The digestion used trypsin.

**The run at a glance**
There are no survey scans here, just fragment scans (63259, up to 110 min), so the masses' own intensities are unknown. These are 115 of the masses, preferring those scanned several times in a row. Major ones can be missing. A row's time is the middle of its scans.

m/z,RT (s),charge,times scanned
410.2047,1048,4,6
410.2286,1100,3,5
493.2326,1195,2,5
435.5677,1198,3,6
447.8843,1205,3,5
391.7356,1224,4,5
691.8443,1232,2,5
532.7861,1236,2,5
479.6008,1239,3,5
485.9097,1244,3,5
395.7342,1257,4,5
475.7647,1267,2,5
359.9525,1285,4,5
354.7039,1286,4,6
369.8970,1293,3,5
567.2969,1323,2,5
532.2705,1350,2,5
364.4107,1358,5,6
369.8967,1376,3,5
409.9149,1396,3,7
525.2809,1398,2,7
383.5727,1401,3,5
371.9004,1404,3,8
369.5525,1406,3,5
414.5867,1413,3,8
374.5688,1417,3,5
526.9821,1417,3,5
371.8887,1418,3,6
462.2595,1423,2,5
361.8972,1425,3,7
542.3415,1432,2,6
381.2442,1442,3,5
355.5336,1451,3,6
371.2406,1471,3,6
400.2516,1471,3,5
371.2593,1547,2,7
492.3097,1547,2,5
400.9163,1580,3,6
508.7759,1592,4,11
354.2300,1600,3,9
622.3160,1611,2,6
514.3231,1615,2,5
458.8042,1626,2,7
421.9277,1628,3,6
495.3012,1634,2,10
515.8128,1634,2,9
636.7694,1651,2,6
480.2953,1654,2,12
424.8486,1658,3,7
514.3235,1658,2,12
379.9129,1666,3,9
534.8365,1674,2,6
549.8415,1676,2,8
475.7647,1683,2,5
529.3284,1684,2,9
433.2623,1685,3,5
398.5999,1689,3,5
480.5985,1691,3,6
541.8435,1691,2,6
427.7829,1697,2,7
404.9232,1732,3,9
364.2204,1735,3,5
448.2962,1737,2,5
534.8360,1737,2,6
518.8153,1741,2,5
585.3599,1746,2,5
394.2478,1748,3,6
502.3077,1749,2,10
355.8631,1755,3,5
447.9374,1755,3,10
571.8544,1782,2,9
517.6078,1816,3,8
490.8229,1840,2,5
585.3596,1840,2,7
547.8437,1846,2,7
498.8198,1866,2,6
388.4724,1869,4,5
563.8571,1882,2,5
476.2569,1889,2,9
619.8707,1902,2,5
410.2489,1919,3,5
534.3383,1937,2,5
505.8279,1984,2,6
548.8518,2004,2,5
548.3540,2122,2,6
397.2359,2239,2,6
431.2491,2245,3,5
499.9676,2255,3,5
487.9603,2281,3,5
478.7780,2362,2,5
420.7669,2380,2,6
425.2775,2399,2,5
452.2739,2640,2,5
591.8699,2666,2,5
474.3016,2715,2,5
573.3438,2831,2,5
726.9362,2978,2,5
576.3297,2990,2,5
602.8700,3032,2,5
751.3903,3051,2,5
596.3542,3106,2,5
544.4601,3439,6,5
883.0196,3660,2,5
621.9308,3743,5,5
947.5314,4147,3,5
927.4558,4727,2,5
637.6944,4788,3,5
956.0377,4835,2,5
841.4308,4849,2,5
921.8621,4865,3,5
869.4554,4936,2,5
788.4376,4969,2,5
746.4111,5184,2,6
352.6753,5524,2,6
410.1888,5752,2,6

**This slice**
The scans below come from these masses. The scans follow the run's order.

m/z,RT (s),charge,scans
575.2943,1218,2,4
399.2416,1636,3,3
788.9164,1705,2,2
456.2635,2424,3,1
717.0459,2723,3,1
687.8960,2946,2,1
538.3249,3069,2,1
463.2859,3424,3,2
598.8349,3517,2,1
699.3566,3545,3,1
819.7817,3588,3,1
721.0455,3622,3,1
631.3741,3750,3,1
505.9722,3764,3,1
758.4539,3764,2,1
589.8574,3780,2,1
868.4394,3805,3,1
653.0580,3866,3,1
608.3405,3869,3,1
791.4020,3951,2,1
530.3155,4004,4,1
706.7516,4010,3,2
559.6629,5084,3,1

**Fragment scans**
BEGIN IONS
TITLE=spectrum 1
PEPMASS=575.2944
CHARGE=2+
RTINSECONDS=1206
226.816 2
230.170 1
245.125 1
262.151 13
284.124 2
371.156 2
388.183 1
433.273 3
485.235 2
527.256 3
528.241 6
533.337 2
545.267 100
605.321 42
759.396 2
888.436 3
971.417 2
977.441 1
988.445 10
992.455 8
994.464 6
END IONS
Putative peptide: [TMTpro]-QGDPGESR
Confidence: very strong
Explained peaks: y(2)-NH3 at 245.125; y(2) at 262.151; int. PGE at 284.124; int. PGES at 371.156; b(1) at 433.273; y(5)-H2O at 527.256; y(5)-NH3 at 528.241; y(5) at 545.267; b(3) at 605.321; b(5) at 759.396; b(6) at 888.436

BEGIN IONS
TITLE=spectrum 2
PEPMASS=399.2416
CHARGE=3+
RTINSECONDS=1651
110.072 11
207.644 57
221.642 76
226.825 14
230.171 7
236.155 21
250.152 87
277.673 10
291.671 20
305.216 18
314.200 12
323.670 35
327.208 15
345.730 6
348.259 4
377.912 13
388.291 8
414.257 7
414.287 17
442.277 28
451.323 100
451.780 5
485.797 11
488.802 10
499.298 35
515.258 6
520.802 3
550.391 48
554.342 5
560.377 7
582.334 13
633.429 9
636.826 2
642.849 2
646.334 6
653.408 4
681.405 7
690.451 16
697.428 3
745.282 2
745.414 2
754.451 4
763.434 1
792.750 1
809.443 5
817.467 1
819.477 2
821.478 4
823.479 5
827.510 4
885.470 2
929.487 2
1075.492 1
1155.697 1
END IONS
Putative peptide: [Acetyl]-MVLLVM[Oxidation]K[TMTpro]
Confidence: weak
Alternatives: [Acetyl]-MVLLM[Oxidation]VK[TMTpro], very weak
Explained peaks, assuming the first: whole tag at 305.216; precursor-CH4SO+++ at 377.912; y(1) at 451.323; b(4) at 499.298; y(3)-CH4SO at 633.429; b(6)-CH4SO at 681.405; y(3) at 697.428

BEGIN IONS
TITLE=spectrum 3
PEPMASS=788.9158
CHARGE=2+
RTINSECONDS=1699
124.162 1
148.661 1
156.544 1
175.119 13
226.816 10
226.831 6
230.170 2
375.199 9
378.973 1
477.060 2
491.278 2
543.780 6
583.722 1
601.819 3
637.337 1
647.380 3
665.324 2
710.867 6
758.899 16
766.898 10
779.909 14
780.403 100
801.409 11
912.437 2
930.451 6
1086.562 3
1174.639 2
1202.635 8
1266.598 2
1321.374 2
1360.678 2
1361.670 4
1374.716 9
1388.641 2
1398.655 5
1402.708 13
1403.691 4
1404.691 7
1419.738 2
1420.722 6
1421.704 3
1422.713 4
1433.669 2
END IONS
Putative peptide: [TMTpro]-GEREPVTEAER
Confidence: very strong
Explained peaks: y(1) at 175.119; y(3) at 375.199; b(2) at 491.278; y(9)++ at 543.780; b(8)++ at 601.819; b(9)++ at 637.337; b(3) at 647.380; precursor-H2O++ at 779.909; precursor-NH3++ at 780.403; y(7) at 801.409; y(8)-H2O at 912.437; y(8) at 930.451; y(9) at 1086.562; a(8) at 1174.639; b(8) at 1202.635; a(10) at 1374.716; b(10) at 1402.708

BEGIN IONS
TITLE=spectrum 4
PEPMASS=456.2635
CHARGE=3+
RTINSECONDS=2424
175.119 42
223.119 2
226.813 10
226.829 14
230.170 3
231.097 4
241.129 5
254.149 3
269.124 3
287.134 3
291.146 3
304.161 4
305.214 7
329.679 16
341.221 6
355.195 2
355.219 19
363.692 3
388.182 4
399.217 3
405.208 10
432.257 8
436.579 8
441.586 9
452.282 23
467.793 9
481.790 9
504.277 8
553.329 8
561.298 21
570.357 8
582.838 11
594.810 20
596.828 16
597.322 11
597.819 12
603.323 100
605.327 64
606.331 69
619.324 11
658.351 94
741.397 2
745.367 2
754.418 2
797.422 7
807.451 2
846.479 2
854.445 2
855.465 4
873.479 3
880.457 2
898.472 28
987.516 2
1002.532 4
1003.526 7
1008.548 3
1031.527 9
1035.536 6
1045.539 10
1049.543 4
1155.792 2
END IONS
Putative peptide: [TMTpro]-FTRPGVTER
Confidence: very strong
Explained peaks: y(1) at 175.119; int. TE at 231.097; int. PGV at 254.149; y(2)-NH3 at 287.134; y(2) at 304.161; whole tag at 305.214; y(6)++ at 329.679; int. PGVT at 355.195; b(3)++ at 355.219; y(3)-NH3 at 388.182; y(7)-NH3++ at 399.217; y(3) at 405.208; b(5)++ at 432.257; b(1) at 452.282; b(6)++ at 481.790; y(4) at 504.277; b(2) at 553.329; y(5) at 561.298; y(6) at 658.351; y(7)-NH3 at 797.422; b(5)-NH3 at 846.479; y(8)-NH3 at 898.472

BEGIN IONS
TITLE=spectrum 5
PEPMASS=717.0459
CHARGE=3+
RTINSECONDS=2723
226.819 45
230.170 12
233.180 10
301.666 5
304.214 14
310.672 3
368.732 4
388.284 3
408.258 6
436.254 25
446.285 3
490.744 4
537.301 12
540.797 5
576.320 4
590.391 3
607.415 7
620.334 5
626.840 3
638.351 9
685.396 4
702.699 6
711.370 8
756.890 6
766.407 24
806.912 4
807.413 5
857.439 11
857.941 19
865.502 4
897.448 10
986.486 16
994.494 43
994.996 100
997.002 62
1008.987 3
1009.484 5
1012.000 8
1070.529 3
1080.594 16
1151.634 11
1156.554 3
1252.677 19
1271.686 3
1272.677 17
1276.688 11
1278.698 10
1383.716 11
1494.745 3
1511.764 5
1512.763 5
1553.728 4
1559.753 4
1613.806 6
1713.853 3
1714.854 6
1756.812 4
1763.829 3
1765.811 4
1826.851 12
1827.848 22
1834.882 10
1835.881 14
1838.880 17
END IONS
Putative peptide: [TMTpro]-MTTQMTASGAEEK[TMTpro]R
Confidence: very strong
Explained peaks: y(2)++ at 304.214; y(3)++ at 368.732; a(1) at 408.258; b(1) at 436.254; b(2) at 537.301; y(7)++ at 540.797; y(8)++ at 576.320; y(2)-NH3 at 590.391; y(2) at 607.415; b(3)-H2O at 620.334; y(9)++ at 626.840; b(3) at 638.351; precursor-NH3+++ at 711.370; b(4) at 766.407; y(12)++ at 806.912; y(12)++ isotope at 807.413; y(13)++ at 857.439; y(13)++ isotope at 857.941; y(4) at 865.502; b(5) at 897.448; y(7) at 1080.594; y(8) at 1151.634; b(8) at 1156.554; y(9) at 1252.677; y(10) at 1383.716; y(11)-NH3 at 1494.745; y(11) at 1511.764; y(11) isotope at 1512.763; y(13) at 1713.853; y(13) isotope at 1714.854

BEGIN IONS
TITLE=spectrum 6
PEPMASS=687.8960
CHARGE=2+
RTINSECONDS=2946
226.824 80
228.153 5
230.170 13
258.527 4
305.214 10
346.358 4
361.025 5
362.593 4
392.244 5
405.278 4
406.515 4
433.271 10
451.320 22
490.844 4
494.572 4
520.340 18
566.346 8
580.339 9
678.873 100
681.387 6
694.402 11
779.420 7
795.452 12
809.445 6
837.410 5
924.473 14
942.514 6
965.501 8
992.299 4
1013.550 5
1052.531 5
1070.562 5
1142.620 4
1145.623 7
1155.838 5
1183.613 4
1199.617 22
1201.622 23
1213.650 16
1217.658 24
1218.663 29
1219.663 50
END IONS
Putative peptide: [TMTpro]-GAFTGADK[TMTpro]
Confidence: very strong
Explained peaks: whole tag at 305.214; a(2) at 405.278; b(2) at 433.271; y(1) at 451.320; y(2) at 566.346; b(3) at 580.339; b(4) at 681.387; y(4) at 694.402; y(5) at 795.452; b(6) at 809.445; b(7) at 924.473; y(6) at 942.514; y(7) at 1013.550

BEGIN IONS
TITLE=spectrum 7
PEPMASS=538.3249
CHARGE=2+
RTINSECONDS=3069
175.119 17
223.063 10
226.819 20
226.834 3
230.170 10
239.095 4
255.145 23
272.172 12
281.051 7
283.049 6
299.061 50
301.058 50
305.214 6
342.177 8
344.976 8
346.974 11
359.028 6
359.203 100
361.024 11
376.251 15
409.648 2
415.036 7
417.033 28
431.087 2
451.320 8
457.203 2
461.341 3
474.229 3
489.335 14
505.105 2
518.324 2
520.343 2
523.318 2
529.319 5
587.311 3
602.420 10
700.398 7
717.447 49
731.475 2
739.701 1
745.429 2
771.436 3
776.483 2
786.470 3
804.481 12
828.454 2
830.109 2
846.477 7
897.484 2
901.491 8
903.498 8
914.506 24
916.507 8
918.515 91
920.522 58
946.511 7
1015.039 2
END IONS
Putative peptide: [TMTpro]-ALLDSPR
Confidence: very strong
Explained peaks: y(1) at 175.119; y(2)-NH3 at 255.145; y(2) at 272.172; whole tag at 305.214; y(3)-NH3 at 342.177; y(3) at 359.203; b(1) at 376.251; y(4)-NH3 at 457.203; a(2) at 461.341; y(4) at 474.229; b(2) at 489.335; precursor-H2O++ at 529.319; y(5) at 587.311; b(3) at 602.420; y(6) at 700.398; b(4) at 717.447; a(5) at 776.483; b(5)-H2O at 786.470; b(5) at 804.481

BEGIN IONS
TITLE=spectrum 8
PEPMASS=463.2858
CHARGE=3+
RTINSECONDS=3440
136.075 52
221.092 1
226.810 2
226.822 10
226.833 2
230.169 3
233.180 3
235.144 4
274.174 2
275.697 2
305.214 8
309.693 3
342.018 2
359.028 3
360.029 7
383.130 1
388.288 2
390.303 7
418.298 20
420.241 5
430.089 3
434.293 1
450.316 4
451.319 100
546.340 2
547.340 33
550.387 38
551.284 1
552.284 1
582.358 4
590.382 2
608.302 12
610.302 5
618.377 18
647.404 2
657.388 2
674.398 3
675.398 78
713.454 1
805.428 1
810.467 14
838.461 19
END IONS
Putative peptide: [TMTpro]-IEAGYVK[TMTpro]
Confidence: very strong
Explained peaks: imm. Y at 136.075; int. GY at 221.092; y(2)++ at 275.697; whole tag at 305.214; a(1) at 390.303; b(1) at 418.298; y(1)-NH3 at 434.293; y(1) at 451.319; b(2) at 547.340; y(2) at 550.387; a(3) at 590.382; b(3) at 618.377; a(4) at 647.404; b(4)-H2O at 657.388; b(4) at 675.398; y(3) at 713.454; a(5) at 810.467; b(5) at 838.461

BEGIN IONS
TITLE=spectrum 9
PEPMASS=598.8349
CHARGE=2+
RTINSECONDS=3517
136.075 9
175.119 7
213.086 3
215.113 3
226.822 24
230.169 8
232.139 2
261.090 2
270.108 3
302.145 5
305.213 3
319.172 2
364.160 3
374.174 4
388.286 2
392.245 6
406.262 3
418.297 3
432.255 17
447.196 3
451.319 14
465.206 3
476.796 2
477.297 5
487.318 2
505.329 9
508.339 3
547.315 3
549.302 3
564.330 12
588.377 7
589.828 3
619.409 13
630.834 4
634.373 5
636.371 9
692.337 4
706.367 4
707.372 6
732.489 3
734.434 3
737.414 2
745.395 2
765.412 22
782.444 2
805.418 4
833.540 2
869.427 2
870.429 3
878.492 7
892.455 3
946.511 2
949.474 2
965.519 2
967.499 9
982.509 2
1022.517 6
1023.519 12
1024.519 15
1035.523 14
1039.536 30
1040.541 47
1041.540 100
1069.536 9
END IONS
Putative peptide: [TMTpro]-SIMELSGR
Confidence: very strong
Explained peaks: y(1) at 175.119; y(2)-NH3 at 215.113; y(2) at 232.139; y(3)-NH3 at 302.145; whole tag at 305.213; y(3) at 319.172; b(1) at 392.245; y(4) at 432.255; b(2)-H2O at 487.318; b(2) at 505.329; precursor-H2O++ at 589.828; b(3) at 636.371; y(6) at 692.337; a(4) at 737.414; b(4) at 765.412; y(7) at 805.418; b(5) at 878.492; b(6) at 965.519

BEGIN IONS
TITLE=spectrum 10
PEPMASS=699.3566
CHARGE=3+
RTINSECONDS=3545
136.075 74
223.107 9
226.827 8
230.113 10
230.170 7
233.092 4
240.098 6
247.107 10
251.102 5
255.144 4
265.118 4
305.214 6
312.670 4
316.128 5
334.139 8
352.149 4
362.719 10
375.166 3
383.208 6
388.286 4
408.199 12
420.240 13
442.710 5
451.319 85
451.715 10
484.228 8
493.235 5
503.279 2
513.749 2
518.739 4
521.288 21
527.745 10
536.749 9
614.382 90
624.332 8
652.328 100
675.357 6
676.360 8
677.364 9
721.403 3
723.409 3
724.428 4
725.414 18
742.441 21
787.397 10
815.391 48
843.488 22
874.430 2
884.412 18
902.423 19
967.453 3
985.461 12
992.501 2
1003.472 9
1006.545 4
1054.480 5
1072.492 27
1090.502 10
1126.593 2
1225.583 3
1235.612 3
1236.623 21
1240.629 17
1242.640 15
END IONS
Putative peptide: [TMTpro]-DTMYSTSYTQYK[TMTpro]
Confidence: very strong
Explained peaks: imm. Y at 136.075; int. YS-CO at 223.107; int. TQ at 230.113; int. YS-H2O at 233.092; int. YT-H2O at 247.107; int. YS at 251.102; int. YT at 265.118; whole tag at 305.214; int. YST-H2O at 334.139; int. YST at 352.149; b(1) at 420.240; y(1) at 451.319; b(2)-H2O at 503.279; b(2) at 521.288; y(2) at 614.382; a(3) at 624.332; b(3) at 652.328; y(3)-H2O at 724.428; y(3)-NH3 at 725.414; y(3) at 742.441; a(4) at 787.397; b(4) at 815.391; y(4) at 843.488; a(5) at 874.430; b(5)-H2O at 884.412; b(5) at 902.423; b(6)-H2O at 985.461; b(6) at 1003.472; y(5) at 1006.545; b(7)-H2O at 1072.492; b(7) at 1090.502

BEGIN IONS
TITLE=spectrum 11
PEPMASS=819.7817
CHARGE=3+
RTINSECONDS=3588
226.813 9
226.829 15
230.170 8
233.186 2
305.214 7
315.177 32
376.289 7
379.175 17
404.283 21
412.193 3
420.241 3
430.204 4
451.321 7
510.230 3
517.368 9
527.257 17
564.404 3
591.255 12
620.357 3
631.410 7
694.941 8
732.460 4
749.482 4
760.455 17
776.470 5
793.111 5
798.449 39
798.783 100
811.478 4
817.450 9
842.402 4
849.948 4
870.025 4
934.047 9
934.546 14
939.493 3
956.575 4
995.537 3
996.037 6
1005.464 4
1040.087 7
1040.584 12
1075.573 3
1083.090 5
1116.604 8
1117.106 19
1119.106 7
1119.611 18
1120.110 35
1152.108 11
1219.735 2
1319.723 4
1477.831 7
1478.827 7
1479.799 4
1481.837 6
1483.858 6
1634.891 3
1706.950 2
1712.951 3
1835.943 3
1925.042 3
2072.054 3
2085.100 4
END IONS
Putative peptide: [TMTpro]-VINEPVK[TMTpro]YSVEPN[Deamidated]GM[Oxidation]R
Confidence: very strong
Explained peaks: whole tag at 305.214; y(3)-CH4SO at 315.177; a(1) at 376.289; y(3) at 379.175; b(1) at 404.283; y(4)-CH4SO at 430.204; b(2) at 517.368; y(5)-CH4SO at 527.257; y(5) at 591.255; b(3) at 631.410; b(7)++ at 694.941; a(4) at 732.460; b(4) at 760.455; b(8)++ at 776.470; precursor-CH4SO+++ at 798.449; precursor-CH4SO+++ isotope at 798.783; b(9)-NH3++ at 811.478; y(8)-CH4SO at 842.402; b(11)++ at 934.047; b(11)++ isotope at 934.546; b(6) at 956.575; y(9)-CH4SO at 1005.464; b(13)++ at 1040.087; b(13)++ isotope at 1040.584

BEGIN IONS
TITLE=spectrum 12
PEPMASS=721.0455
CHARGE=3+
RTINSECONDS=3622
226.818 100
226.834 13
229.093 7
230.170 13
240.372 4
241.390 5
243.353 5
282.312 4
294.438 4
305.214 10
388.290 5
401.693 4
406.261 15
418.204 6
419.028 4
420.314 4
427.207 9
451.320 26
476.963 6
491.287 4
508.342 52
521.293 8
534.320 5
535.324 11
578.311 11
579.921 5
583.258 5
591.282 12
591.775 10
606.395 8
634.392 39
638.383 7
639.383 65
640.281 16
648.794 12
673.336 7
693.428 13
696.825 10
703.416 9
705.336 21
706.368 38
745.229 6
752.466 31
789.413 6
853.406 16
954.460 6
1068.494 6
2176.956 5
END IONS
Putative peptide: [TMTpro]-TDGQM[Oxidation]TNNNLLMGK[TMTpro]
Confidence: very strong
Explained peaks: int. NN at 229.093; whole tag at 305.214; b(1) at 406.261; y(1) at 451.320; y(2) at 508.342; b(2) at 521.293; b(3) at 578.311; y(3) at 639.383; b(4) at 706.368; y(4) at 752.466; b(5) at 853.406; b(6) at 954.460; b(7) at 1068.494

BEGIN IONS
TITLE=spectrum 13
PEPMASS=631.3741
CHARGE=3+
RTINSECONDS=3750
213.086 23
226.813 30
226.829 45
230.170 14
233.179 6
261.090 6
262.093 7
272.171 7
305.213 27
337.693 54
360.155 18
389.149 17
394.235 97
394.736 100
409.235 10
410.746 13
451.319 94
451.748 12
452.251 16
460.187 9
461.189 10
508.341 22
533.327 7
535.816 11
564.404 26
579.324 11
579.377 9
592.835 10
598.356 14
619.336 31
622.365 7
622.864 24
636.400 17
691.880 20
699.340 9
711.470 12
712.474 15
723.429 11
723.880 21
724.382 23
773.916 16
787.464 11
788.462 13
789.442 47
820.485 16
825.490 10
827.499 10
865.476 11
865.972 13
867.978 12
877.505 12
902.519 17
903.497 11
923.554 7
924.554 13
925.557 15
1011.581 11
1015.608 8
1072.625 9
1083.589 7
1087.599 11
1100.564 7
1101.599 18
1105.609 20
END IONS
Putative peptide: [TMTpro]-GEQVAILGPSGAGK[TMTpro]
Confidence: very strong
Explained peaks: whole tag at 305.213; y(6)++ at 410.746; y(1) at 451.319; y(2) at 508.341; y(3) at 579.377; b(3) at 619.336; y(4) at 636.400; y(5) at 723.429; b(5) at 789.442; y(6) at 820.485; y(7) at 877.505; b(6) at 902.519; b(7) at 1015.608; b(8) at 1072.625

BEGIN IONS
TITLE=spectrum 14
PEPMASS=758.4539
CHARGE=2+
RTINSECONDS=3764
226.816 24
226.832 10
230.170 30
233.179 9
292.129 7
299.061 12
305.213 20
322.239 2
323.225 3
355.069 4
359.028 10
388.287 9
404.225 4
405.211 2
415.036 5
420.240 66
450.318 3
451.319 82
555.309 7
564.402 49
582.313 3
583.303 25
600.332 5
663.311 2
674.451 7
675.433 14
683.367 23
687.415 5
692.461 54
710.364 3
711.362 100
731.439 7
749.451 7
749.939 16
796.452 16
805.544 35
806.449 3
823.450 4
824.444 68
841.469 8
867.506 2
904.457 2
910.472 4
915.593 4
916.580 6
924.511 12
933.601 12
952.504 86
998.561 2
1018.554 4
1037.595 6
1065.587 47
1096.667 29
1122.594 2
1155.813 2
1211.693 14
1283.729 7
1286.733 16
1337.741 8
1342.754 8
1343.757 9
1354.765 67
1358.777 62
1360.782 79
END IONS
Putative peptide: [TMTpro]-DYQIQIK[TMTpro]
Confidence: very strong
Explained peaks: int. YQ at 292.129; whole tag at 305.213; int. YQI at 405.211; b(1) at 420.240; y(1) at 451.319; a(2) at 555.309; y(2) at 564.402; b(2) at 583.303; y(3)-H2O at 674.451; y(3)-NH3 at 675.433; a(3) at 683.367; y(3) at 692.461; b(3) at 711.362; precursor-H2O++ at 749.451; precursor-NH3++ at 749.939; a(4) at 796.452; y(4) at 805.544; b(4) at 824.444; y(5)-NH3 at 916.580; a(5) at 924.511; y(5) at 933.601; b(5) at 952.504; a(6) at 1037.595; b(6) at 1065.587; y(6) at 1096.667

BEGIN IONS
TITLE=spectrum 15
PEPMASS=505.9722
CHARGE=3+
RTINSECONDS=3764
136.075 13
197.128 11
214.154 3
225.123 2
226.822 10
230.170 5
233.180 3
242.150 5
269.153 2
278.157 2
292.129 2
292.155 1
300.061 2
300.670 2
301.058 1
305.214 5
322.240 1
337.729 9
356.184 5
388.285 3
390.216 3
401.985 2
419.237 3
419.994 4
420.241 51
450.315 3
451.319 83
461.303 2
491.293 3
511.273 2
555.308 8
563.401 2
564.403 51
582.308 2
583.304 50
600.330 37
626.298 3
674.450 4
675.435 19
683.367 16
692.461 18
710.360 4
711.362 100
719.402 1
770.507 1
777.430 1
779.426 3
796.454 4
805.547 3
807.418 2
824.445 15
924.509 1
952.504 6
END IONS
Same neutral mass as scan 14, at another charge and at about the same time. Shared peaks include scan 14's b(2), b(3), b(4), b(5), y(1), y(2), y(3) and y(4).
Putative peptide: [TMTpro]-DYQIQIK[TMTpro]
Confidence: very strong
Explained peaks: imm. Y at 136.075; int. QI-CO at 214.154; int. QI at 242.150; int. YQ at 292.129; whole tag at 305.214; b(1) at 420.241; y(1) at 451.319; a(2) at 555.308; y(2) at 564.403; b(2) at 583.304; y(3)-H2O at 674.450; y(3)-NH3 at 675.435; a(3) at 683.367; y(3) at 692.461; b(3) at 711.362; a(4) at 796.454; y(4) at 805.547; b(4)-NH3 at 807.418; b(4) at 824.445; a(5) at 924.509; b(5) at 952.504

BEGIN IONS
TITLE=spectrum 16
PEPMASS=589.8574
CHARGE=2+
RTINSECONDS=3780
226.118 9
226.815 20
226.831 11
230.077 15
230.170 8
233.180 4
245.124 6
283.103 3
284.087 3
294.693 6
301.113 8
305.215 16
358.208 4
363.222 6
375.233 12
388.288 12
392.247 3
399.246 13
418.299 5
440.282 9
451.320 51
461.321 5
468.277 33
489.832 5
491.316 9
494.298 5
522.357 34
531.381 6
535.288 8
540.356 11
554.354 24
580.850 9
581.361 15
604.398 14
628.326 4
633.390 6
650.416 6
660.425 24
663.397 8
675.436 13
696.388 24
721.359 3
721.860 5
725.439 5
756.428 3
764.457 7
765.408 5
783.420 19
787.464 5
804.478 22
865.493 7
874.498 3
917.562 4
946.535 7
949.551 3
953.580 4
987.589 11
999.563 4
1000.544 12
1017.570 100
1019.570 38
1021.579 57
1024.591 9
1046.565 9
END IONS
Putative peptide: [TMTpro]-SVIAELSR
Confidence: strong
Explained peaks: y(2)-NH3 at 245.124; whole tag at 305.215; y(3)-NH3 at 358.208; y(3) at 375.233; b(1) at 392.247; b(2) at 491.316; precursor-H2O++ at 580.850; b(3) at 604.398; b(4) at 675.436; y(7) at 787.464; b(5) at 804.478; b(6) at 917.562

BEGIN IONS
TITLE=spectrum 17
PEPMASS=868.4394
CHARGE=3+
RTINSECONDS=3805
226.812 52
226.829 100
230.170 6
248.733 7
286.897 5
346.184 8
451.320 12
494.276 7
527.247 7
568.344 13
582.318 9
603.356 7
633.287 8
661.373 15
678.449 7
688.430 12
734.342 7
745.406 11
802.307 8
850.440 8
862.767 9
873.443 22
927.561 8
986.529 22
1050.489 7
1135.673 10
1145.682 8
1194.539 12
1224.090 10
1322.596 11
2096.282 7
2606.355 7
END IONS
Putative peptide: [TMTpro]-NYYQLPVVQSGTQSTASQ[Deamidated]GNR
Confidence: strong
Explained peaks: y(3) at 346.184; b(2) at 582.318; y(7) at 734.342; precursor-NH3+++ at 862.767; b(4) at 873.443; b(5) at 986.529; y(10) at 1050.489; y(12) at 1194.539; y(13) at 1322.596

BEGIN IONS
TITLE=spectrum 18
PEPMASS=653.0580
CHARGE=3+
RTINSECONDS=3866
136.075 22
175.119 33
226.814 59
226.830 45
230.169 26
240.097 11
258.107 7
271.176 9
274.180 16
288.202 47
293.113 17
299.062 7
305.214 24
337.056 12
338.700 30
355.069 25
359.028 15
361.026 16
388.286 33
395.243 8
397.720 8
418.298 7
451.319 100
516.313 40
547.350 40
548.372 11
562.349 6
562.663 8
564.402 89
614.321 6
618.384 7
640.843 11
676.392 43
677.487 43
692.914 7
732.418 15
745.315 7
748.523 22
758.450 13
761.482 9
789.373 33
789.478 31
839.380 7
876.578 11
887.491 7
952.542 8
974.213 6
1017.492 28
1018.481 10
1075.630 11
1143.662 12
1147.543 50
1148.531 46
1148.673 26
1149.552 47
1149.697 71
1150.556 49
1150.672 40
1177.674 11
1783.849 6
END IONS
Putative peptide: NK[TMTpro]ELYEQALLK[TMTpro]
Confidence: very strong
Explained peaks: imm. Y at 136.075; b(2)++ at 274.180; whole tag at 305.214; b(3)++ at 338.700; b(4)++ at 395.243; y(1) at 451.319; b(2) at 547.350; y(2) at 564.402; b(8)++ at 640.843; b(3) at 676.392; y(3) at 677.487; y(4) at 748.523; a(4) at 761.482; b(4) at 789.478; y(5) at 876.578; b(5) at 952.542; y(7)-H2O at 1150.672

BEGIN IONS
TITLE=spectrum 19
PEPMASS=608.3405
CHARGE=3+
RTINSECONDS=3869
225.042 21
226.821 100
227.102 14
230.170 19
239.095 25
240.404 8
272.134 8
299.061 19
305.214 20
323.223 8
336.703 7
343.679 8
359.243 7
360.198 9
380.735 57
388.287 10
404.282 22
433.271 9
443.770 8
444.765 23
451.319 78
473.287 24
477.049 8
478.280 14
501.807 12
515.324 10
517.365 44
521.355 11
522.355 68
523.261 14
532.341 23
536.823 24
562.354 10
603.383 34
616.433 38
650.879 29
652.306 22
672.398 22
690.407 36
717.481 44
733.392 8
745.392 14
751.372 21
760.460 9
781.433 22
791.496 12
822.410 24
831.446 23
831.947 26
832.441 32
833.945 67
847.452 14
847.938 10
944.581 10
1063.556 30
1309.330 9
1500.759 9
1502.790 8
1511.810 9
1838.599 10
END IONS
Putative peptide: [TMTpro]-RALDQLAVEYAGGR
Confidence: very strong
Explained peaks: y(3)-NH3 at 272.134; whole tag at 305.214; b(3)++ at 323.223; y(4) at 360.198; b(4)++ at 380.735; b(5)++ at 444.765; b(2)-NH3 at 515.324; y(5) at 523.261; b(7)++ at 536.823; b(9)++ at 650.879; y(6) at 652.306; y(7) at 751.372; b(4) at 760.460; y(8) at 822.410; y(10) at 1063.556

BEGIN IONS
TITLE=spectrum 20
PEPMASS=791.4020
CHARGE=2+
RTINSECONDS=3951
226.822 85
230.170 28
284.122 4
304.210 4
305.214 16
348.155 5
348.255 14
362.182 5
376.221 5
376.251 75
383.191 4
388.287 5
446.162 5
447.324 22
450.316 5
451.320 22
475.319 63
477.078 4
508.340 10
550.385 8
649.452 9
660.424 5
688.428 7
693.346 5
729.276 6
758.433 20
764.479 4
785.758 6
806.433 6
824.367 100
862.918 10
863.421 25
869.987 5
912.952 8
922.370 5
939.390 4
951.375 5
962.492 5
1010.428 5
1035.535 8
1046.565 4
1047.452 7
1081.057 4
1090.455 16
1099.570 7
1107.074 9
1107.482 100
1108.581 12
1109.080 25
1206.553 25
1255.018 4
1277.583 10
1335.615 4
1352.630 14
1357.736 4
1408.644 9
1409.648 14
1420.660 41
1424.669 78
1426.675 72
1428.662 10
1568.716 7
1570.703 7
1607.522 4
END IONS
Putative peptide: [TMTpro]-AVPADFN[Ammonia-loss]GGSFGR
Confidence: very weak
Explained peaks: int. PAD at 284.122; whole tag at 305.214; a(1) at 348.255; y(3)-NH3 at 362.182; b(1) at 376.251; int. VPAD at 383.191; a(2) at 447.324; b(2) at 475.319; b(5) at 758.433; y(8) at 824.367; y(9)-NH3 at 922.370; y(9) at 939.390; y(10) at 1010.428; y(11)-NH3 at 1090.455; y(11) at 1107.482; y(12) at 1206.553

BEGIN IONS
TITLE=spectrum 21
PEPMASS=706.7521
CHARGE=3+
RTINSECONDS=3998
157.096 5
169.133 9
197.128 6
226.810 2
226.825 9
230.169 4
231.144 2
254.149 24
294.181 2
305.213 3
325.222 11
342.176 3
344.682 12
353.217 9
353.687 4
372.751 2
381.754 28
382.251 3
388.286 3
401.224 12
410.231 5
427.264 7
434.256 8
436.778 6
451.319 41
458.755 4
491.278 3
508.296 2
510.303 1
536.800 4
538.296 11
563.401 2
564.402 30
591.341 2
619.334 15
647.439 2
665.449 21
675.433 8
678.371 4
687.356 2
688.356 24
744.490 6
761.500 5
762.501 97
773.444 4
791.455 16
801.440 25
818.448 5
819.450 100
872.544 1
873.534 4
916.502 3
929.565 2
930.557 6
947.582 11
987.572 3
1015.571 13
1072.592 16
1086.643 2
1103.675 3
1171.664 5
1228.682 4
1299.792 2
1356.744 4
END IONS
Putative peptide: [TMTpro]-EGQSLPVGVGQPTLK[TMTpro]
Confidence: very strong
Explained peaks: int. VG at 157.096; int. PV-CO at 169.133; int. PV at 197.128; int. PVG at 254.149; whole tag at 305.213; int. GVGQ at 342.176; int. PVGV at 353.217; y(4)-H2O++ at 372.751; y(4)++ at 381.754; b(1) at 434.256; y(5)-H2O++ at 436.778; y(1) at 451.319; b(2) at 491.278; int. PVGVGQ at 538.296; y(2) at 564.402; a(3) at 591.341; b(3) at 619.334; y(3)-H2O at 647.439; y(3) at 665.449; b(4)-H2O at 688.356; y(4)-H2O at 744.490; y(4) at 762.501; a(5) at 791.455; b(5)-H2O at 801.440; b(5) at 819.450; y(5)-H2O at 872.544; y(5)-NH3 at 873.534; b(6) at 916.502; y(6)-H2O at 929.565; y(6)-NH3 at 930.557; y(6) at 947.582; a(7) at 987.572; b(7) at 1015.571; b(8) at 1072.592; y(8)-NH3 at 1086.643; y(8) at 1103.675; b(9) at 1171.664; b(10) at 1228.682; y(10) at 1299.792; b(11) at 1356.744

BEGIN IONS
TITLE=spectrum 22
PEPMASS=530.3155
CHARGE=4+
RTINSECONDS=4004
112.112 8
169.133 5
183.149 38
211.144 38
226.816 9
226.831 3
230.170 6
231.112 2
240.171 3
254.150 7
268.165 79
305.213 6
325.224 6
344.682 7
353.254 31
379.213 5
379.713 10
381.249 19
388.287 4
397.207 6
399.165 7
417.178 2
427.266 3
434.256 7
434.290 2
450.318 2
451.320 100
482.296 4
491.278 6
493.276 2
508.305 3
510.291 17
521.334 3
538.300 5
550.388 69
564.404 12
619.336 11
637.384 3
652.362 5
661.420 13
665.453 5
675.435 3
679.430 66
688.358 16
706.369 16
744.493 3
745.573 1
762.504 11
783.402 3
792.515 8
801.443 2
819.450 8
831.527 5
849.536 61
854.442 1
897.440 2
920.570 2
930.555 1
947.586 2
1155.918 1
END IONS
Same neutral mass as scan 21, at another charge and at about the same time. The peaks in common include that scan's b(2), b(3), b(5), y(1), y(2), y(3), y(4) and y(6).
Putative peptide: [TMTpro]-EGQSLPVGVGQPTLK[TMTpro]
Confidence: very strong
Explained peaks: int. PVG at 254.150; whole tag at 305.213; b(1) at 434.256; y(1)-NH3 at 434.290; y(1) at 451.320; b(2) at 491.278; int. PVGVGQ at 538.300; y(2) at 564.404; b(3) at 619.336; y(3) at 665.453; b(4)-H2O at 688.358; b(4) at 706.369; y(4)-H2O at 744.493; y(4) at 762.504; b(5)-H2O at 801.443; b(5) at 819.450; y(6)-NH3 at 930.555; y(6) at 947.586

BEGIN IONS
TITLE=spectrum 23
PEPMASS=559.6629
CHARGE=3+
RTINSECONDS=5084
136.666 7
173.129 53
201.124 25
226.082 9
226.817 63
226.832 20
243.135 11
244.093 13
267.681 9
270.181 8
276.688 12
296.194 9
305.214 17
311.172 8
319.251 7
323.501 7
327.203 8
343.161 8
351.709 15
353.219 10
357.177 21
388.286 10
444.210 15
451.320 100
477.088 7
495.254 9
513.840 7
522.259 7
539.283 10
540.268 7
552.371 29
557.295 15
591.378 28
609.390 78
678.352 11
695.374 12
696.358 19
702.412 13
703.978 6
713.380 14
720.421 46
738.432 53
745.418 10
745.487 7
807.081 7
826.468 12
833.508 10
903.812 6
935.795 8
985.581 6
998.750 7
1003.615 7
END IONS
Putative peptide: TVENIVGLIEGTK[TMTpro]
Confidence: very strong
Explained peaks: a(2) at 173.129; b(2) at 201.124; int. EN-H2O at 226.082; int. IE at 243.135; int. EN at 244.093; y(2)-H2O++ at 267.681; int. IVG at 270.181; y(2)++ at 276.688; y(3)-H2O++ at 296.194; whole tag at 305.214; int. NIV at 327.203; int. VEN at 343.161; int. ENI at 357.177; b(4) at 444.210; y(1) at 451.320; b(5)-H2O at 539.283; b(5)-NH3 at 540.268; y(2) at 552.371; b(5) at 557.295; y(3)-H2O at 591.378; y(3) at 609.390; b(7)-H2O at 695.374; b(7)-NH3 at 696.358; b(7) at 713.380; y(4)-H2O at 720.421; y(4) at 738.432; b(8) at 826.468; y(5)-H2O at 833.508; y(7)-H2O at 1003.615

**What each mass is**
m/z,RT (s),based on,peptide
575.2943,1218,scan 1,[TMTpro]-QGDPGESR
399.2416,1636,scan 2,[Acetyl]-MVLLVM[Oxidation]K[TMTpro] (uncertain)
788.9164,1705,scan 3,[TMTpro]-GEREPVTEAER
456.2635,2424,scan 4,[TMTpro]-FTRPGVTER
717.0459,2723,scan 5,[TMTpro]-MTTQMTASGAEEK[TMTpro]R
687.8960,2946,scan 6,[TMTpro]-GAFTGADK[TMTpro]
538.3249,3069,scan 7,[TMTpro]-ALLDSPR
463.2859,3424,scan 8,[TMTpro]-IEAGYVK[TMTpro]
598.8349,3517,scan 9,[TMTpro]-SIMELSGR
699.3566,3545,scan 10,[TMTpro]-DTMYSTSYTQYK[TMTpro]
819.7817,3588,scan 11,[TMTpro]-VINEPVK[TMTpro]YSVEPN[Deamidated]GM[Oxidation]R
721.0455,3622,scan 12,[TMTpro]-TDGQM[Oxidation]TNNNLLMGK[TMTpro]
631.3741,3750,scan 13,[TMTpro]-GEQVAILGPSGAGK[TMTpro]
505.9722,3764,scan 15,[TMTpro]-DYQIQIK[TMTpro]
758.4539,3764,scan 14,[TMTpro]-DYQIQIK[TMTpro]
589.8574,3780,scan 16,[TMTpro]-SVIAELSR
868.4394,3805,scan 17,[TMTpro]-NYYQLPVVQSGTQSTASQ[Deamidated]GNR
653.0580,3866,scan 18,NK[TMTpro]ELYEQALLK[TMTpro]
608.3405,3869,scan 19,[TMTpro]-RALDQLAVEYAGGR
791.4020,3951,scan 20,[TMTpro]-AVPADFN[Ammonia-loss]GGSFGR (only a guess)
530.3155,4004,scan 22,[TMTpro]-EGQSLPVGVGQPTLK[TMTpro]
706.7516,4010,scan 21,[TMTpro]-EGQSLPVGVGQPTLK[TMTpro]
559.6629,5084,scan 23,TVENIVGLIEGTK[TMTpro]